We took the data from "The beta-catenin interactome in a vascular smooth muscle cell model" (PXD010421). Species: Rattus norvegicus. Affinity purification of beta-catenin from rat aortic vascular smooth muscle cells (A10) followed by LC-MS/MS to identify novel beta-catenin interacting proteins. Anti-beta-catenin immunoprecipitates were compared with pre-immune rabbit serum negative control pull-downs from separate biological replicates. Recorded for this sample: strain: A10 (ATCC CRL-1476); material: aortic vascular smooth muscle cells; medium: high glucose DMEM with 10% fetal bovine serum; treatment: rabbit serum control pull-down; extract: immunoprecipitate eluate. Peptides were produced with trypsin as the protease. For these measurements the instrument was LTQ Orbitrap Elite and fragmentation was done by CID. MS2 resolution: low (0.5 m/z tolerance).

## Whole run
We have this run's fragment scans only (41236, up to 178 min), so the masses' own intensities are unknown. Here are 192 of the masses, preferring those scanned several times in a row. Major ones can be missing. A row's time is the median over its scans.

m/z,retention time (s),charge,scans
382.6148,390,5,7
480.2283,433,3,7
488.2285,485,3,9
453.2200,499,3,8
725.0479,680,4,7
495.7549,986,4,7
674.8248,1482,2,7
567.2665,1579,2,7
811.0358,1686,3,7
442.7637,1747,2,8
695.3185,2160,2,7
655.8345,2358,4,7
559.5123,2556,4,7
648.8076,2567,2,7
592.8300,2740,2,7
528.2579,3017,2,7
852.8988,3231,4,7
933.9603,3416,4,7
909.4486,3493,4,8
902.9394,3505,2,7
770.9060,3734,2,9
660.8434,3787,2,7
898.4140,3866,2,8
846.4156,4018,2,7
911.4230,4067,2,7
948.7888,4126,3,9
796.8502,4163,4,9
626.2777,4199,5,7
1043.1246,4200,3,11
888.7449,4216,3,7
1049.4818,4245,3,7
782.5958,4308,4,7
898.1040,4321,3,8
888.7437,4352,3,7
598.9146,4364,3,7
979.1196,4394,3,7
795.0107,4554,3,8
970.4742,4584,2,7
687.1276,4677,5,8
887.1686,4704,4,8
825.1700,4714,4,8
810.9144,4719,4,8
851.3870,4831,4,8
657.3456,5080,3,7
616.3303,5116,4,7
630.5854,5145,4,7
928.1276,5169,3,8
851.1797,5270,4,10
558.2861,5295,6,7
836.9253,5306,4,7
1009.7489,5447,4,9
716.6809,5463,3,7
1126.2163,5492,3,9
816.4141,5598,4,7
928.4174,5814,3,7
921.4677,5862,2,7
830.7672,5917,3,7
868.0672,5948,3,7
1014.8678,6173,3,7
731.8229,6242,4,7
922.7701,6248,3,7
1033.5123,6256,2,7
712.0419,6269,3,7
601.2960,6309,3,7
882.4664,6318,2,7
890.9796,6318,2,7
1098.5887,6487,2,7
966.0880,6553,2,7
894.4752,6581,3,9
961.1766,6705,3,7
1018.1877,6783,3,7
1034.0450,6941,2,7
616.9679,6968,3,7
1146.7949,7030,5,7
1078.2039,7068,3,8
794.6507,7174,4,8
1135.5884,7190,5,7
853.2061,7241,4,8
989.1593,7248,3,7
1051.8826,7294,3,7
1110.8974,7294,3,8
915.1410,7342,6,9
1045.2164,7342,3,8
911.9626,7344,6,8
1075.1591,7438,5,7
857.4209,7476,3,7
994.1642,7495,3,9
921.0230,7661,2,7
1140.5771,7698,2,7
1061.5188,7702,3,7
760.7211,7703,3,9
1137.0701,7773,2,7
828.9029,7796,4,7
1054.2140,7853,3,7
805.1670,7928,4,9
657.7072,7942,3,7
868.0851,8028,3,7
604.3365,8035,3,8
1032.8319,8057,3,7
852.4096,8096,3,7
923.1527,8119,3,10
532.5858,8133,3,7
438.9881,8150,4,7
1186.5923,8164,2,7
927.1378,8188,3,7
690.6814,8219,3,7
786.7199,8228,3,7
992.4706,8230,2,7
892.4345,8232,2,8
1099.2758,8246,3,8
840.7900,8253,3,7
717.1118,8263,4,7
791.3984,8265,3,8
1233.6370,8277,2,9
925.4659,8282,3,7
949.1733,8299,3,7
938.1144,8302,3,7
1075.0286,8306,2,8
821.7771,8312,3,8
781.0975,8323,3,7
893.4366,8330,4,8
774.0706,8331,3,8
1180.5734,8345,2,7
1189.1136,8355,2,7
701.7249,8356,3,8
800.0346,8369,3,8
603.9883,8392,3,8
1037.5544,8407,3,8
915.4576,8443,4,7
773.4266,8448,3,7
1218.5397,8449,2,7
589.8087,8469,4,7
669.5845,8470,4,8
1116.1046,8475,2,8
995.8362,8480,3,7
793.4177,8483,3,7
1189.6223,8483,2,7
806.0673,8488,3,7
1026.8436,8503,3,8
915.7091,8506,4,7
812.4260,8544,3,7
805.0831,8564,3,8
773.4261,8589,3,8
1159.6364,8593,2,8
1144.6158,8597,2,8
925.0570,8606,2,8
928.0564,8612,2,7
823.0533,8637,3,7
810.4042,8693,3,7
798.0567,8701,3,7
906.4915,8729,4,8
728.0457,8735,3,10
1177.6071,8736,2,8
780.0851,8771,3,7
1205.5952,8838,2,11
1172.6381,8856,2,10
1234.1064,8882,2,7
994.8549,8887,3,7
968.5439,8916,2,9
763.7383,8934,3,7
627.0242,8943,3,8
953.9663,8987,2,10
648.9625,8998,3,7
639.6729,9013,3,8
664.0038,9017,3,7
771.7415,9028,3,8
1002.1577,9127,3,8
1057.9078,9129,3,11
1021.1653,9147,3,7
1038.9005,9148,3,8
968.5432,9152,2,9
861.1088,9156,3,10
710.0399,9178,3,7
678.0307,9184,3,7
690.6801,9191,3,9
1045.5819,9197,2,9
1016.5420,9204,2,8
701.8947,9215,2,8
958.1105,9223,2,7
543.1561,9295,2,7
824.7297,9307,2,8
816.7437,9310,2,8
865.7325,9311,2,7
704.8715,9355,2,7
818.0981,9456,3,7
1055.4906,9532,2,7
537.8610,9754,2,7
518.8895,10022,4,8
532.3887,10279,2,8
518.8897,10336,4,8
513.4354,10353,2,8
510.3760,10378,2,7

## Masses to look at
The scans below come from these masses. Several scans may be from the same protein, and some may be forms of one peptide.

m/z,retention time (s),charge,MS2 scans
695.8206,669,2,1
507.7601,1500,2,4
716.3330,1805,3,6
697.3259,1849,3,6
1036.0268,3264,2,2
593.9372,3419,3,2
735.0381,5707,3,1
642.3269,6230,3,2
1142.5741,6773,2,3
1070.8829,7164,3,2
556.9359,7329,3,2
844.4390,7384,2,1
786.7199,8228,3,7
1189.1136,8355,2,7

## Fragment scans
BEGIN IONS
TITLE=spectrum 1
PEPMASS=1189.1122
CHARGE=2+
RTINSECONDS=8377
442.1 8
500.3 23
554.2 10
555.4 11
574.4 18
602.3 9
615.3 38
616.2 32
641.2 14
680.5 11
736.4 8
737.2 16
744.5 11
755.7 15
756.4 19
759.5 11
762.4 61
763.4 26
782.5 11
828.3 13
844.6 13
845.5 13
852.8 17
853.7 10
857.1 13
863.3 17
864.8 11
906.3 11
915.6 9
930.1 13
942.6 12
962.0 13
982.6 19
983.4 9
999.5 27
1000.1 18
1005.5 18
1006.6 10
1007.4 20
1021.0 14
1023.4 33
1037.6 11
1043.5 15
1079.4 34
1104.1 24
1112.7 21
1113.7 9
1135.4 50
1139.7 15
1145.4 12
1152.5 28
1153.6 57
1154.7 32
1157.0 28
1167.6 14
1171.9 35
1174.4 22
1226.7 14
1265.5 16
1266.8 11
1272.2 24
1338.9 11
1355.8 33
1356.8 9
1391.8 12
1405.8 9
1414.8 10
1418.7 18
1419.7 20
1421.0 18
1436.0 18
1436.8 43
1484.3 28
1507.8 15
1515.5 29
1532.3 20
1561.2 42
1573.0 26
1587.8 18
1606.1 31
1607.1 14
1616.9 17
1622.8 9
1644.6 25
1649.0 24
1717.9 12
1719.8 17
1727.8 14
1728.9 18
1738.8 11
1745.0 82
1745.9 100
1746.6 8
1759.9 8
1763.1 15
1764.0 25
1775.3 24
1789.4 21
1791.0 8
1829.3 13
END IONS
Fragment matches: no ion series assigned
Hits: no peptide assigned

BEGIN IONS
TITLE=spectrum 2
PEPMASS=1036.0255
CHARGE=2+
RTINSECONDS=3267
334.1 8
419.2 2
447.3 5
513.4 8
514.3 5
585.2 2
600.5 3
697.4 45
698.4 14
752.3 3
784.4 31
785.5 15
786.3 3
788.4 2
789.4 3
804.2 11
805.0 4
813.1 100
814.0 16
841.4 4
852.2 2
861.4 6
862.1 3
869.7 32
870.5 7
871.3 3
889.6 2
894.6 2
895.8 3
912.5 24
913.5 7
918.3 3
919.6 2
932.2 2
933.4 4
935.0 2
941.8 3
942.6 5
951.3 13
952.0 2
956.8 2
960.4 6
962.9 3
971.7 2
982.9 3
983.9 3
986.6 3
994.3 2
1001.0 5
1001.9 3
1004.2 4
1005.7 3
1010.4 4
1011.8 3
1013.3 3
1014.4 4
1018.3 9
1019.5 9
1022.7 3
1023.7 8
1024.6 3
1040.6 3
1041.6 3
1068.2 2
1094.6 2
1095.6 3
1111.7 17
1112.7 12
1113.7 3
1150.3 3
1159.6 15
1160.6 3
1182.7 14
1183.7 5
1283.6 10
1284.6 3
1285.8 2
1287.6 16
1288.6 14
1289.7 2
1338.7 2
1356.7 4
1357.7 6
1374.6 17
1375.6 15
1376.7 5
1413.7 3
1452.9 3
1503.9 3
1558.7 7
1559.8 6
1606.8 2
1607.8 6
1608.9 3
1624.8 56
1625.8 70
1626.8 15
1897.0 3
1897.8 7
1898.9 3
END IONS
Fragment matches: 813.1 = y15^2, 1625.8 = y15 13C, 1624.8 = y15, 697.4 = y6, 869.7 = y16^2, 784.4 = y7, 912.5 = y8, 1374.6 = b13, 1111.7 = y10, 1287.6 = b12, 1375.6 = b13 13C, 1159.6 = b11, 785.5 = y7 13C, 1288.6 = b12 13C, 698.4 = y6 13C, 1182.7 = y11, 951.3 = y17^2, 1112.7 = y10 13C, 804.2 = y15-H2O^2, 1283.6 = y12, 513.4 = y4, 334.1 = b3, 913.5 = y8 13C, 1558.7 = b15, 861.4 = a8, 1357.7 = b13-NH3, 960.4 = b9, 1559.8 = b15 13C, 1607.8 = y15-NH3, 1183.7 = y11 13C, 447.3 = b4, 1356.7 = b13-H2O, 1284.6 = y12 13C, 600.5 = y5, 1040.6 = y9, 986.6 = y18^2, 1608.9 = y15-NH3 13C, 1160.6 = b11 13C, 1897.0 = b18, 1094.6 = y10-NH3, 419.2 = a4, 788.4 = b7, 894.6 = y8-H2O, 889.6 = b8, 1606.8 = y15-H2O
Hits: {"VAYIPDETAAQQSPSPQLR": "high, 99%"}

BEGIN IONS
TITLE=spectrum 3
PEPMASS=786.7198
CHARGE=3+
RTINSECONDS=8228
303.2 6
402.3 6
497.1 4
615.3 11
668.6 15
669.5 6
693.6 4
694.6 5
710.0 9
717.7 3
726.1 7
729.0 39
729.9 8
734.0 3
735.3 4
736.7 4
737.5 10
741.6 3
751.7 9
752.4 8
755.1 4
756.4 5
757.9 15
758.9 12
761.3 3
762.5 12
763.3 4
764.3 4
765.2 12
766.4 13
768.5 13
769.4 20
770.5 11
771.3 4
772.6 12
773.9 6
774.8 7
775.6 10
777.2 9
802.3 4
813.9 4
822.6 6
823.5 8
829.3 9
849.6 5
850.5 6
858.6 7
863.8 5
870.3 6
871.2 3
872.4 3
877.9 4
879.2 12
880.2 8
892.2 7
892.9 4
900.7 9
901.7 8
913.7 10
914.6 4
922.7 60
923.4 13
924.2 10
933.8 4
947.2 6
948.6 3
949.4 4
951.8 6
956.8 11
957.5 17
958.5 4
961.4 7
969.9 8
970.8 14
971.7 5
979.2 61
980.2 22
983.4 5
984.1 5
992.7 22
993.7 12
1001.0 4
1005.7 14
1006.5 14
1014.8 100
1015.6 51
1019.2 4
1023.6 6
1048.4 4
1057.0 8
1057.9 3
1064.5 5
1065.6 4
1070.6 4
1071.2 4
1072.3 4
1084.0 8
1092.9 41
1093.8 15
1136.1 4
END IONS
Fragment matches: no ion series assigned
Hits: not identified

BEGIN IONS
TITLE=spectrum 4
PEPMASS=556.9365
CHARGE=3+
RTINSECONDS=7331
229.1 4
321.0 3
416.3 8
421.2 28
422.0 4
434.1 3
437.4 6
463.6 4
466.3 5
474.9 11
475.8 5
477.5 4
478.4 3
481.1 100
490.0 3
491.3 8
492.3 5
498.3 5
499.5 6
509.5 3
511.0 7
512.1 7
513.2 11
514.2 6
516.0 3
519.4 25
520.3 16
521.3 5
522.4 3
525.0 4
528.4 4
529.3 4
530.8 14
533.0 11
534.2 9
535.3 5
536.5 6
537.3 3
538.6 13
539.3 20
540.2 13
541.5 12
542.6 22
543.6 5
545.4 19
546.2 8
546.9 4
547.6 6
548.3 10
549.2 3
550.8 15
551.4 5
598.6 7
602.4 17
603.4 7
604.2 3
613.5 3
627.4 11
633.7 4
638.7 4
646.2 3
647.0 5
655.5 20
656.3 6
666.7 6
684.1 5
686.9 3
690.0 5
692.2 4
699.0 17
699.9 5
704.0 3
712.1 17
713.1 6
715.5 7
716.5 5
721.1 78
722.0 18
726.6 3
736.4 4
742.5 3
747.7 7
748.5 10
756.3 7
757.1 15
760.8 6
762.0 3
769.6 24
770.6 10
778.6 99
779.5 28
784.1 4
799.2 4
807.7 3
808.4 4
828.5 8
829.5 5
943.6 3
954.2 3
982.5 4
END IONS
Fragment matches: 778.6 = y13^2, 721.1 = y12^2, 421.2 = b7^2, 655.5 = y11^2, 545.4 = y4, 602.4 = y5, 627.4 = b11^2, 491.3 = y8^2, 828.5 = y7, 416.3 = y3, 546.2 = y4 13C, 715.5 = y6, 603.4 = y5 13C, 829.5 = y7 13C, 229.1 = b2
Hits: {"IDMNLTDLLGELQR plus a calcium ion in place of two protons (+37.947 Da), site not determined": "fairly high, 90%"}

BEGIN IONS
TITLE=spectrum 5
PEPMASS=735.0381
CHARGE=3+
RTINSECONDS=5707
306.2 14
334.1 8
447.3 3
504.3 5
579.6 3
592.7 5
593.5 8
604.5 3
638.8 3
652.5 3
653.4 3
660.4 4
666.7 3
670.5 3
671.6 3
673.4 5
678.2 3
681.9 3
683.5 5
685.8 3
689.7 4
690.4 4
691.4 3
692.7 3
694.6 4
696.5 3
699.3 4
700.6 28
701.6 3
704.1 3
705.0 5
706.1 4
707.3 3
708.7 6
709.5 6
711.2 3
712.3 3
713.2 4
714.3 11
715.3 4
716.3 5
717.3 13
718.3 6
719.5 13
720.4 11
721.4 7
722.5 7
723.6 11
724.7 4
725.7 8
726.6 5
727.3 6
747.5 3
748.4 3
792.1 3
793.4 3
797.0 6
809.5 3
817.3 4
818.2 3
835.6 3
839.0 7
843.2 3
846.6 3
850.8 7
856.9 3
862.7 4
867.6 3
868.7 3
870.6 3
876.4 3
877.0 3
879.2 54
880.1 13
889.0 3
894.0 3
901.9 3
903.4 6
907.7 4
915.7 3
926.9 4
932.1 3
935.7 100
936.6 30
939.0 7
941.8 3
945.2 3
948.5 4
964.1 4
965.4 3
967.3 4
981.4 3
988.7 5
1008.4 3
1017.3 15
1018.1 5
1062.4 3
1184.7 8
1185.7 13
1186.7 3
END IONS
Fragment matches: 935.7 = y18^2, 879.2 = y17^2, 1017.3 = y19^2, 306.2 = a2, 714.3 = b6-NH3, 334.1 = b2, 722.5 = y6, 504.3 = b4, 715.3 = b6-NH3 13C, 447.3 = b3
Hits: {"[Carbamidomethyl]-LYIGNLSDHAGPADLESVFK": "fairly high, 85%"}

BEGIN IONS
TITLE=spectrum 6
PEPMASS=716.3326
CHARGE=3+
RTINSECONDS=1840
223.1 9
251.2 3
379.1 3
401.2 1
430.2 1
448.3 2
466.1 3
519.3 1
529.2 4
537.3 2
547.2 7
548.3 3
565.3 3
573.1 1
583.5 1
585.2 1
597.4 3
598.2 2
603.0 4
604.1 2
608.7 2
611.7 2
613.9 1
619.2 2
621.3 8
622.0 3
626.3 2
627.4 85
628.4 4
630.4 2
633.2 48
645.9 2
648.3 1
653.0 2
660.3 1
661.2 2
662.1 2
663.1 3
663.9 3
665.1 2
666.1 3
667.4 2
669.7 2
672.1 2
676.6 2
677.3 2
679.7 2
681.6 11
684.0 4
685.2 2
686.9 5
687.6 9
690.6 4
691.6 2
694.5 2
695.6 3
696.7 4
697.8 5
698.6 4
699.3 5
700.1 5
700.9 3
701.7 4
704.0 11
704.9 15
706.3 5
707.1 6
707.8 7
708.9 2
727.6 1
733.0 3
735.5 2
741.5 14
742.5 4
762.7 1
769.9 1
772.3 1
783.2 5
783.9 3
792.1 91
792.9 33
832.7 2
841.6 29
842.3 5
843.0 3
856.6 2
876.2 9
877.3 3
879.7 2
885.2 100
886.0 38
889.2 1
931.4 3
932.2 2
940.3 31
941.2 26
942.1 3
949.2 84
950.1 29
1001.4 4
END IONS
Fragment matches: 885.2 = y15^2, 792.1 = y13^2, 949.2 = y16^2, 633.2 = y16^3, 841.6 = y14^2, 741.5 = y12^2, 687.6 = y17^3, 876.2 = y15-H2O^2, 223.1 = a2, 565.3 = b5, 379.1 = b3, 597.4 = y10^2, 466.1 = b4, 251.2 = b2
Hits: {"SYQSVTC[Carbamidomethyl]QVTHEGH[Carbamidomethyl]TVEK": "low, 45%", "SYQSVTC[Carbamidomethyl]QVTHEGHTVE[Carbamidomethyl]K": "very low, 15%", "SYQSVTC[Carbamidomethyl]QVTHE[Carbamidomethyl]GHTVEK": "very low, 5%"}
Positional isomers that this scan does not fully resolve.

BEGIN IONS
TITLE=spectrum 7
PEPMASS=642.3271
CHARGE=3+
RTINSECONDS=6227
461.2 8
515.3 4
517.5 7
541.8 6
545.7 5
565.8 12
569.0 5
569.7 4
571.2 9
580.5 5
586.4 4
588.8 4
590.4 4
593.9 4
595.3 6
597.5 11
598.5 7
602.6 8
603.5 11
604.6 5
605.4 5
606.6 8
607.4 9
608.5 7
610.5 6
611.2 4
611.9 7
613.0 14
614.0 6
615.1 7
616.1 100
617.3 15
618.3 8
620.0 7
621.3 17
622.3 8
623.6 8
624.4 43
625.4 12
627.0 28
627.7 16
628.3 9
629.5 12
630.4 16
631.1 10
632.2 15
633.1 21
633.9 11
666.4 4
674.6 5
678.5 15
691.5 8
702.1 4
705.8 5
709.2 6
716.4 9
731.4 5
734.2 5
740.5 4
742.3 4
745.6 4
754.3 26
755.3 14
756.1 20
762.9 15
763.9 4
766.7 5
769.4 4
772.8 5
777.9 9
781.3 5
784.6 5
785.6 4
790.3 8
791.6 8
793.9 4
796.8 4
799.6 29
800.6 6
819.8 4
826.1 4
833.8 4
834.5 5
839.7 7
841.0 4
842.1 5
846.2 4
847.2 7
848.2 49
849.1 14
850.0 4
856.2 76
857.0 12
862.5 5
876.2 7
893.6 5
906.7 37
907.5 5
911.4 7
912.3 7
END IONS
Fragment matches: 856.2 = y14^2, 624.4 = b11^2, 906.7 = y15^2, 799.6 = y13^2, 756.1 = y12^2, 762.9 = b13^2, 678.5 = y5, 607.4 = b6-H2O, 791.6 = y6, 515.3 = y4
Hits: {"ITISPLQELTLYNPER, carrying a calcium ion in place of two protons (+37.947 Da) at an undetermined site": "fairly high, 90%"}

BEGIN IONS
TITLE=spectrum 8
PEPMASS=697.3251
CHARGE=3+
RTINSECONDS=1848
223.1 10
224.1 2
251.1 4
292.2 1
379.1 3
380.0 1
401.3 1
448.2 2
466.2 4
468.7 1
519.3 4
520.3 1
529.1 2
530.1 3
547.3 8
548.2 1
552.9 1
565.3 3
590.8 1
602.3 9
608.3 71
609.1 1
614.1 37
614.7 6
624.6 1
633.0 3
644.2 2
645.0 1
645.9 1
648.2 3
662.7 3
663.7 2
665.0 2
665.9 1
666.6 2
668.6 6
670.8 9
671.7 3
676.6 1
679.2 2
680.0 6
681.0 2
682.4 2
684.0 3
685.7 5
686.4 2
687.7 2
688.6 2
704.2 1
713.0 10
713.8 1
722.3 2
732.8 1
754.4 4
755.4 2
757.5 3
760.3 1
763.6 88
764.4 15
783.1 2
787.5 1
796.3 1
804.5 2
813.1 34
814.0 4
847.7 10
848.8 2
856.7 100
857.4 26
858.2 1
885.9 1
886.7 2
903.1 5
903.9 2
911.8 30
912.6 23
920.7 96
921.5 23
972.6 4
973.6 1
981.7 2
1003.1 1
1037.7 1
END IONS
Fragment matches: 856.7 = y15^2, 920.7 = y16^2, 763.6 = y13^2, 614.1 = y16^3, 813.1 = y14^2, 911.8 = y16-H2O^2 or y16-NH3^2, 713.0 = y12^2, 223.1 = a2, 847.7 = y15-H2O^2 or y15-NH3^2, 547.3 = b5-H2O, 251.1 = b2, 466.2 = b4, 972.6 = b17^2, 519.3 = y9^2, 379.1 = b3, 565.3 = b5, 648.2 = b6-H2O, 633.0 = y11^2, 448.2 = b4-H2O, 548.2 = b5-H2O 13C
Hits: {"SYQSVTC[Carbamidomethyl]QVTHEGHTVEK": "high, 99%"}

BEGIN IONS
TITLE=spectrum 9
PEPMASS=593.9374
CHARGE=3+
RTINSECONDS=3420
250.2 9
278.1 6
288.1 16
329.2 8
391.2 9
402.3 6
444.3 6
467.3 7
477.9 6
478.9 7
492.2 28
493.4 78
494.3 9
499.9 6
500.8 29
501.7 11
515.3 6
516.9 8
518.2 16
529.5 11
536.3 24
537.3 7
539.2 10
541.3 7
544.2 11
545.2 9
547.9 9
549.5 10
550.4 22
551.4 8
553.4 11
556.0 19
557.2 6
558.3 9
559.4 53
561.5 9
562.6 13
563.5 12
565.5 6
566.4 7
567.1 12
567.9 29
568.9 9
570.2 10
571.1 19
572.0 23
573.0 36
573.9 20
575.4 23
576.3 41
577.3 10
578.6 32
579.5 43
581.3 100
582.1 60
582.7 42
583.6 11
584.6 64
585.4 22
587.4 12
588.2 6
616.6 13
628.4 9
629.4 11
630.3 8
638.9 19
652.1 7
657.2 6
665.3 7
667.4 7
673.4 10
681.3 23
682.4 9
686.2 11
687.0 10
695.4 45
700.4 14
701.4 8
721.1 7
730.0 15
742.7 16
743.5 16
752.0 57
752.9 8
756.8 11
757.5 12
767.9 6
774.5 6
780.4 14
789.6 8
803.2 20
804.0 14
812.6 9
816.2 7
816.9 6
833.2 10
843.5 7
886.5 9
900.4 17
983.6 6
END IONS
Fragment matches: 752.0 = y13^2, 695.4 = y12^2, 500.8 = b8^2, 681.3 = y6, 550.4 = b9^2, 638.9 = y11^2, 518.2 = y5, 780.4 = y7, 562.6 = y10^2, 391.2 = b3, 682.4 = y6 13C, 250.2 = a2, 886.5 = b7, 541.3 = b9-H2O^2, 657.2 = b5, 278.1 = b2
Hits: {"NYILDQTNVYGSAQR and a calcium ion in place of two protons (+37.947 Da), position not fixed by the fragments": "fairly high, 90%"}

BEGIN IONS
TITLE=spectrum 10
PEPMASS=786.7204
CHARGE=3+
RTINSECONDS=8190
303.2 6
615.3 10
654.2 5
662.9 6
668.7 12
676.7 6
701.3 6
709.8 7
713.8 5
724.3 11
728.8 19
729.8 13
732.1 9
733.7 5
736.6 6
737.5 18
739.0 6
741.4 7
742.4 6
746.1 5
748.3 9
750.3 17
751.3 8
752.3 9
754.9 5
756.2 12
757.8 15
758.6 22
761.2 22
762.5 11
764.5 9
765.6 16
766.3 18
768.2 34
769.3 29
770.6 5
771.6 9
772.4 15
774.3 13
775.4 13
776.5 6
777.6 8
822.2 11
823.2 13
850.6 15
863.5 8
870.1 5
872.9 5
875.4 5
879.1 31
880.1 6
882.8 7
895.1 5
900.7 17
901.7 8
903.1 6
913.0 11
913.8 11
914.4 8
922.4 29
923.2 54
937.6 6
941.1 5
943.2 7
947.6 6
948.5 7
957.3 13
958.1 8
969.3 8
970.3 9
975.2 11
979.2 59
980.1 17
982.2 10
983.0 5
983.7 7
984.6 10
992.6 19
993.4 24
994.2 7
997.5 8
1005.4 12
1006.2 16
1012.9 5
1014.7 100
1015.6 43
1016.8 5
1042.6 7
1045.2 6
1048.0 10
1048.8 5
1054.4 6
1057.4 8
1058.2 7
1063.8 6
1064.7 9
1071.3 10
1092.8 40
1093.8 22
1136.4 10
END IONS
Fragment matches: no ion series assigned
Hits: no reliable match

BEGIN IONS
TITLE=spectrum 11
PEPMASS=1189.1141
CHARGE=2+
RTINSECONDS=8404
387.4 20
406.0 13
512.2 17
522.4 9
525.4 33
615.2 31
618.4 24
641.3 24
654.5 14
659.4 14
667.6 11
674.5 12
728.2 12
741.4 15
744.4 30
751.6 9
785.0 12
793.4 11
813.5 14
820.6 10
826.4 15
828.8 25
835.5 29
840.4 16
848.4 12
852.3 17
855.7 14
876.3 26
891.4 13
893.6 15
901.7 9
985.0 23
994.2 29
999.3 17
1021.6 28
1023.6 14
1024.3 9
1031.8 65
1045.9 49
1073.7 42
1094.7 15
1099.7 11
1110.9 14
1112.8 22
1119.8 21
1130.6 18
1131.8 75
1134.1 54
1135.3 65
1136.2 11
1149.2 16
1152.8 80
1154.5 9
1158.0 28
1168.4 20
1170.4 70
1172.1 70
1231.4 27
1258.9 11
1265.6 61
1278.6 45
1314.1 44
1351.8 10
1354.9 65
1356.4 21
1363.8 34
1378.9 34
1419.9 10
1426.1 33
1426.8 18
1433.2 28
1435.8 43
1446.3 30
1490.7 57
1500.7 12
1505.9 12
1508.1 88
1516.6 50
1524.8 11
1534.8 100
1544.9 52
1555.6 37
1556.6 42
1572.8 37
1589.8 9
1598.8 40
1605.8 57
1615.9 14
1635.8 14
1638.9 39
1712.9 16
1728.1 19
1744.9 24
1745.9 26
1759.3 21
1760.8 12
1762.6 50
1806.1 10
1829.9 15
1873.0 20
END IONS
Fragment matches: 1534.8 = y14, 1354.9 = b14, 1265.6 = y11, 1605.8 = y15, 1435.8 = y13, 1073.7 = y21^2, 1378.9 = y12, 615.2 = y6, 744.4 = a8 or y7-H2O, 1745.9 = b17-H2O 13C, 1744.9 = b17-H2O, 641.3 = b7-H2O, 1112.8 = b12, 1094.7 = b12-H2O, 659.4 = b7, 1615.9 = b16, 1023.6 = y9, 1806.1 = y17
Hits: {"[Carbamidomethyl]-SSGVALSIAVGLLEC[Carbamidomethyl]TFPNTGAR": "medium, 70%"}

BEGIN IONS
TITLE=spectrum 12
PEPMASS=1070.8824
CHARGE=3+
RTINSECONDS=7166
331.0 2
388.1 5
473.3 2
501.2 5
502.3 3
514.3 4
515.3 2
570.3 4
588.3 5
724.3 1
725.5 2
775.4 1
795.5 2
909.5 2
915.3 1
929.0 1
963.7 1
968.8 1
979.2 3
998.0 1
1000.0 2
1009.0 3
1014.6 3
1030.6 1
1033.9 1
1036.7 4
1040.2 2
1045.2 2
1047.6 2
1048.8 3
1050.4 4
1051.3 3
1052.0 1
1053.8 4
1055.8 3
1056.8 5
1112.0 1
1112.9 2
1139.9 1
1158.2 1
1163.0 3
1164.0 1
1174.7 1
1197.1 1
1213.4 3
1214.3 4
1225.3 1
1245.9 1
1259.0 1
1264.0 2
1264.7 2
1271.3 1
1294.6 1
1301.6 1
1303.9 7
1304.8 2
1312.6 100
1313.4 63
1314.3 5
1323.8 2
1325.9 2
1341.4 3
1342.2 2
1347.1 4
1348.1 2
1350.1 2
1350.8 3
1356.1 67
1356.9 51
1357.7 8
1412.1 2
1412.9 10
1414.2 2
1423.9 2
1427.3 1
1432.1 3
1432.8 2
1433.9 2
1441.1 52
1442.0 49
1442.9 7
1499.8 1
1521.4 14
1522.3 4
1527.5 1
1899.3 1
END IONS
Fragment matches: 1312.6 = y24^2, 1356.1 = y25^2, 1441.1 = y27^2, 388.1 = b3, 501.2 = b4, 588.3 = b5, 514.3 = y5, 570.3 = b5-H2O, 1163.0 = y21^2, 1213.4 = y22^2, 1055.8 = y19^2, 1264.0 = y23^2, 1412.1 = y26^2, 331.0 = b2, 515.3 = y5 13C
Hits: {"[Carbamidomethyl]-IC[Carbamidomethyl]GLSPTTTLAIYFEVVNQHNAPIPQGGR": "fairly high, 85%"}

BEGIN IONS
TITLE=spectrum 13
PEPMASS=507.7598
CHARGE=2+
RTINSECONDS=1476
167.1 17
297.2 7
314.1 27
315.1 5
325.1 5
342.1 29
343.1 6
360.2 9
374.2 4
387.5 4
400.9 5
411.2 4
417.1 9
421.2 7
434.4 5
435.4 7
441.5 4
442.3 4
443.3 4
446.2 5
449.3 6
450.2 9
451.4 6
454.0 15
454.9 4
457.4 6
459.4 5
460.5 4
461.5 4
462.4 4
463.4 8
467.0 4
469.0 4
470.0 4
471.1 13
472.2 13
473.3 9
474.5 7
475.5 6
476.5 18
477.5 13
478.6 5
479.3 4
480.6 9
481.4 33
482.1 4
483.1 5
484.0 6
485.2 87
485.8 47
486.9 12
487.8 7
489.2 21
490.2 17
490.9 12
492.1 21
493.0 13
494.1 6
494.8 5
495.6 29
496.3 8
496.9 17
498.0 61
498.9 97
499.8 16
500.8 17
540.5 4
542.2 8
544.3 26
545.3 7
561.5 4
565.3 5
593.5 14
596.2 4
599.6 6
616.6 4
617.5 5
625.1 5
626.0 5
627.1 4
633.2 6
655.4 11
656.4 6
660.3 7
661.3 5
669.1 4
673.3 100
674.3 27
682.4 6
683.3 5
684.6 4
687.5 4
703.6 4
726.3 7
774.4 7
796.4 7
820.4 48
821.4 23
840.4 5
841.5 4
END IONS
Fragment matches: 673.3 = y6, 498.9 = prec-H2O^2, 820.4 = y7, 342.1 = b2, 314.1 = a2, 674.3 = y6 13C, 544.3 = y5, 821.4 = y7 13C, 167.1 = a1, 471.1 = b3, 655.4 = b5 or y6-H2O, 360.2 = y3, 542.2 = b4, 726.3 = b6, 545.3 = y5 13C, 840.4 = b7
Hits: {"H[Carbamidomethyl]FEALANR": "medium, 70%", "[Carbamidomethyl]-HFEALANR": "very low, 20%"}
Positional isomers that this scan does not fully resolve.

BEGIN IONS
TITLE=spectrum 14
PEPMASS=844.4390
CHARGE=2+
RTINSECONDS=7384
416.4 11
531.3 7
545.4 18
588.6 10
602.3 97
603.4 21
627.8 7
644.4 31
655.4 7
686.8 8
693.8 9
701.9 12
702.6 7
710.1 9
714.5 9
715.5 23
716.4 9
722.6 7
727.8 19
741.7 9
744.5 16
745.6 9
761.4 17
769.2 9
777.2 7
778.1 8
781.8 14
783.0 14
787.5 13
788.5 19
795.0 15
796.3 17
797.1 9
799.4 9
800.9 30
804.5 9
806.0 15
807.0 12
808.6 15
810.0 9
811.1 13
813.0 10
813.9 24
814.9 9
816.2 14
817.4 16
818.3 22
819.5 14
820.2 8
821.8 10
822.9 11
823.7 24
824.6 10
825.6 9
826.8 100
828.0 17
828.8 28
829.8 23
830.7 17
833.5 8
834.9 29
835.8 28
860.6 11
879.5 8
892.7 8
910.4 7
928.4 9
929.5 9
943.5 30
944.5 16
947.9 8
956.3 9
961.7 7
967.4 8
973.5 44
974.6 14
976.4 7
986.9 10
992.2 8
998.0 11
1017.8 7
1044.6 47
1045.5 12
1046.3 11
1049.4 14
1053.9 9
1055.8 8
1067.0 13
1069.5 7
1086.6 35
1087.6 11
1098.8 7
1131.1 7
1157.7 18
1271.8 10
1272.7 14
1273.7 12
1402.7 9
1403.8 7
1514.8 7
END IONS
Relative to scan 4, the neutral mass is about 19.08 Da heavier. Shared peaks include scan 4's y3, y4, y5 and y6.
Fragment matches: 602.3 = y5, 1044.6 = y9, 973.5 = b8, 1086.6 = b9, 644.4 = b5, 943.5 = y8, 715.5 = y6, 603.4 = y5 13C, 1157.7 = y10, 545.4 = y4, 944.5 = y8 13C, 974.6 = b8 13C, 1272.7 = b11, 701.9 = y12^2, 1045.5 = y9 13C, 1273.7 = b11 13C, 860.6 = b7, 416.4 = y3, 1087.6 = b9 13C, 1271.8 = y11, 1402.7 = y12, 716.4 = y6 13C, 1069.5 = b9-NH3, 1403.8 = y12 13C, 531.3 = b4
Hits: {"[Carbamidomethyl]-IDMNLTDLLGELQR": "medium, 70%", "ID[Carbamidomethyl]MNLTDLLGELQR": "very low, 5%"}
Positional isomers that this scan does not fully resolve.

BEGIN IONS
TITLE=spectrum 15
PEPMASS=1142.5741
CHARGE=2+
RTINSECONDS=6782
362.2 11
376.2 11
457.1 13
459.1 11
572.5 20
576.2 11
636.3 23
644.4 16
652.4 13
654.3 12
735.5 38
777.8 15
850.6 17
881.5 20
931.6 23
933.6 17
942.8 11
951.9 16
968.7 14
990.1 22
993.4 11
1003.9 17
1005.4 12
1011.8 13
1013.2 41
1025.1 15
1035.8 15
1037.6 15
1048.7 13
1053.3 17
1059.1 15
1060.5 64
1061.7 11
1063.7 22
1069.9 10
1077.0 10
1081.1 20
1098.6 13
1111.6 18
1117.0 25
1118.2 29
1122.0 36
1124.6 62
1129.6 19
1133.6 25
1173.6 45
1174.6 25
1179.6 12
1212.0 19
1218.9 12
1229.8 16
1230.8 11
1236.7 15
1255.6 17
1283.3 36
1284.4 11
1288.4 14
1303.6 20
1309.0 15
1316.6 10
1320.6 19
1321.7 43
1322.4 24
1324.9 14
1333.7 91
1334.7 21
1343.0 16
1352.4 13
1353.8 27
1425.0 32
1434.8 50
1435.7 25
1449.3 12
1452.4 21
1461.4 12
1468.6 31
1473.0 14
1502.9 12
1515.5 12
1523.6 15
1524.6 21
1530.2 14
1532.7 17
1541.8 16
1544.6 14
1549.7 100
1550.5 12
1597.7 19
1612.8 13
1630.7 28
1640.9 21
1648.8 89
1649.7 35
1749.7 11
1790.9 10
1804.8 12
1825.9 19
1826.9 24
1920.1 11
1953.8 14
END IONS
Fragment matches: 1549.7 = y13, 1333.7 = y11, 1648.8 = y14, 1060.5 = y9, 1434.8 = y12, 1173.6 = y10, 735.5 = b6, 1649.7 = y14 13C, 1468.6 = b12, 1630.7 = y14-H2O, 1133.6 = prec-H2O^2, 1435.7 = y12 13C, 1174.6 = y10 13C, 1826.9 = b15 13C, 636.3 = b5, 931.6 = y8, 1334.7 = y11 13C, 1825.9 = b15, 1597.7 = b13, 1111.6 = b9, 850.6 = b7, 933.6 = b8-H2O, 1953.8 = b16, 1550.5 = y13 13C, 1316.6 = y11-NH3
Hits: {"IFLYVVDTC[Carbamidomethyl]IEDEDLQALK": "high, 99%"}

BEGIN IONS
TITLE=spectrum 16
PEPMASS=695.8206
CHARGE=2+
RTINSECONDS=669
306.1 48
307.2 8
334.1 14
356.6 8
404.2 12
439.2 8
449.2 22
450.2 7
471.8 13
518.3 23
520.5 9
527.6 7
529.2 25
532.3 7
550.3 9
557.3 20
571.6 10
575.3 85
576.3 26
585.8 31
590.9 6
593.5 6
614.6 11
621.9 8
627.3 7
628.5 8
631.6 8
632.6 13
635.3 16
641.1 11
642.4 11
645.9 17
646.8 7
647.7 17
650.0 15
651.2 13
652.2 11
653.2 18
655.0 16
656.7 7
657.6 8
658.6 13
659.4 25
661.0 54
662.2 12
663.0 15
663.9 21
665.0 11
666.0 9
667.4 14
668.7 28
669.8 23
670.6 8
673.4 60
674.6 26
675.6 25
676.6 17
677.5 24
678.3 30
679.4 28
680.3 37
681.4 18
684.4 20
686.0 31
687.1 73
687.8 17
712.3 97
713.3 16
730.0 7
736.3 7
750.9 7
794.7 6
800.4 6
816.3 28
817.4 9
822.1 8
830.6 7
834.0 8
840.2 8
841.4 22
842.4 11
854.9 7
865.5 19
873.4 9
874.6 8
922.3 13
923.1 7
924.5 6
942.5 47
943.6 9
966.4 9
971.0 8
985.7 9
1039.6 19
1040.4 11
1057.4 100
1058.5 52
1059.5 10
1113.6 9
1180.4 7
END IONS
Fragment matches: 1057.4 = y10, 712.3 = y7, 575.3 = y6, 687.1 = prec-H2O^2, 1058.5 = y10 13C, 306.1 = a2, 942.5 = y9, 585.8 = y11^2, 816.3 = b6, 576.3 = y6 13C, 529.2 = y10^2, 518.3 = y5, 841.4 = y8, 449.2 = b3, 557.3 = y6-H2O, 713.3 = y7 13C, 334.1 = b2, 471.8 = y9^2, 842.4 = y8 13C, 943.6 = y9 13C, 873.4 = b7, 550.3 = b4, 817.4 = b6 13C, 450.2 = b3 13C, 532.3 = b4-H2O, 924.5 = y9-H2O
Hits: {"[Carbamidomethyl]-YIDTEHGGSQAR": "medium, 70%"}

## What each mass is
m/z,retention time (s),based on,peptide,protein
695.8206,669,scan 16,[Carbamidomethyl]-YIDTEHGGSQAR (uncertain),"Sec23a, if the peptide is right"
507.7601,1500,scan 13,H[Carbamidomethyl]FEALANR (site uncertain),Sec23a
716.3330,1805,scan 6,SYQSVTC[Carbamidomethyl]QVTHEGH[Carbamidomethyl]TVEK (only a guess),-
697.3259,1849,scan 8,SYQSVTC[Carbamidomethyl]QVTHEGHTVEK,-
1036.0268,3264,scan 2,VAYIPDETAAQQSPSPQLR,Igf2bp3
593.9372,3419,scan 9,"NYILDQTNVYGSAQR plus a calcium ion in place of two protons (+37.947 Da), site not determined",Hnrnpul1
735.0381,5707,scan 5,[Carbamidomethyl]-LYIGNLSDHAGPADLESVFK,Igf2bp3
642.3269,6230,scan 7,ITISPLQELTLYNPER with a calcium ion in place of two protons (+37.947 Da); the site is not settled,Igf2bp3
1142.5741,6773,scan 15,IFLYVVDTC[Carbamidomethyl]IEDEDLQALK,Sec23a
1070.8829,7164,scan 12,[Carbamidomethyl]-IC[Carbamidomethyl]GLSPTTTLAIYFEVVNQHNAPIPQGGR,Sec23a
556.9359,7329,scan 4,"IDMNLTDLLGELQR plus a calcium ion in place of two protons (+37.947 Da), site not determined",Sec23a
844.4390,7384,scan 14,[Carbamidomethyl]-IDMNLTDLLGELQR (uncertain),"Sec23a, if the peptide is right"
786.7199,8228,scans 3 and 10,unknown,-
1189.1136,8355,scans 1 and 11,[Carbamidomethyl]-SSGVALSIAVGLLEC[Carbamidomethyl]TFPNTGAR (uncertain),"Sec23a, if the peptide is right"

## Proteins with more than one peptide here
- Scans 2, 5 and 7: 3 peptides of Insulin-like growth factor 2, binding protein 3 (Igf2bp3, A6K0K4). These scans cover residues 4-23, 151-169 and 310-325 of its 579 residues.
- Scans 4, 12, 13 and 15: 4 peptides of Protein transport protein SEC23 (Sec23a, F7F6X6). These scans cover residues 130-148, 236-249, 330-337 and 448-476 of its 765 residues. Scans 11, 14 and 16 may belong here too.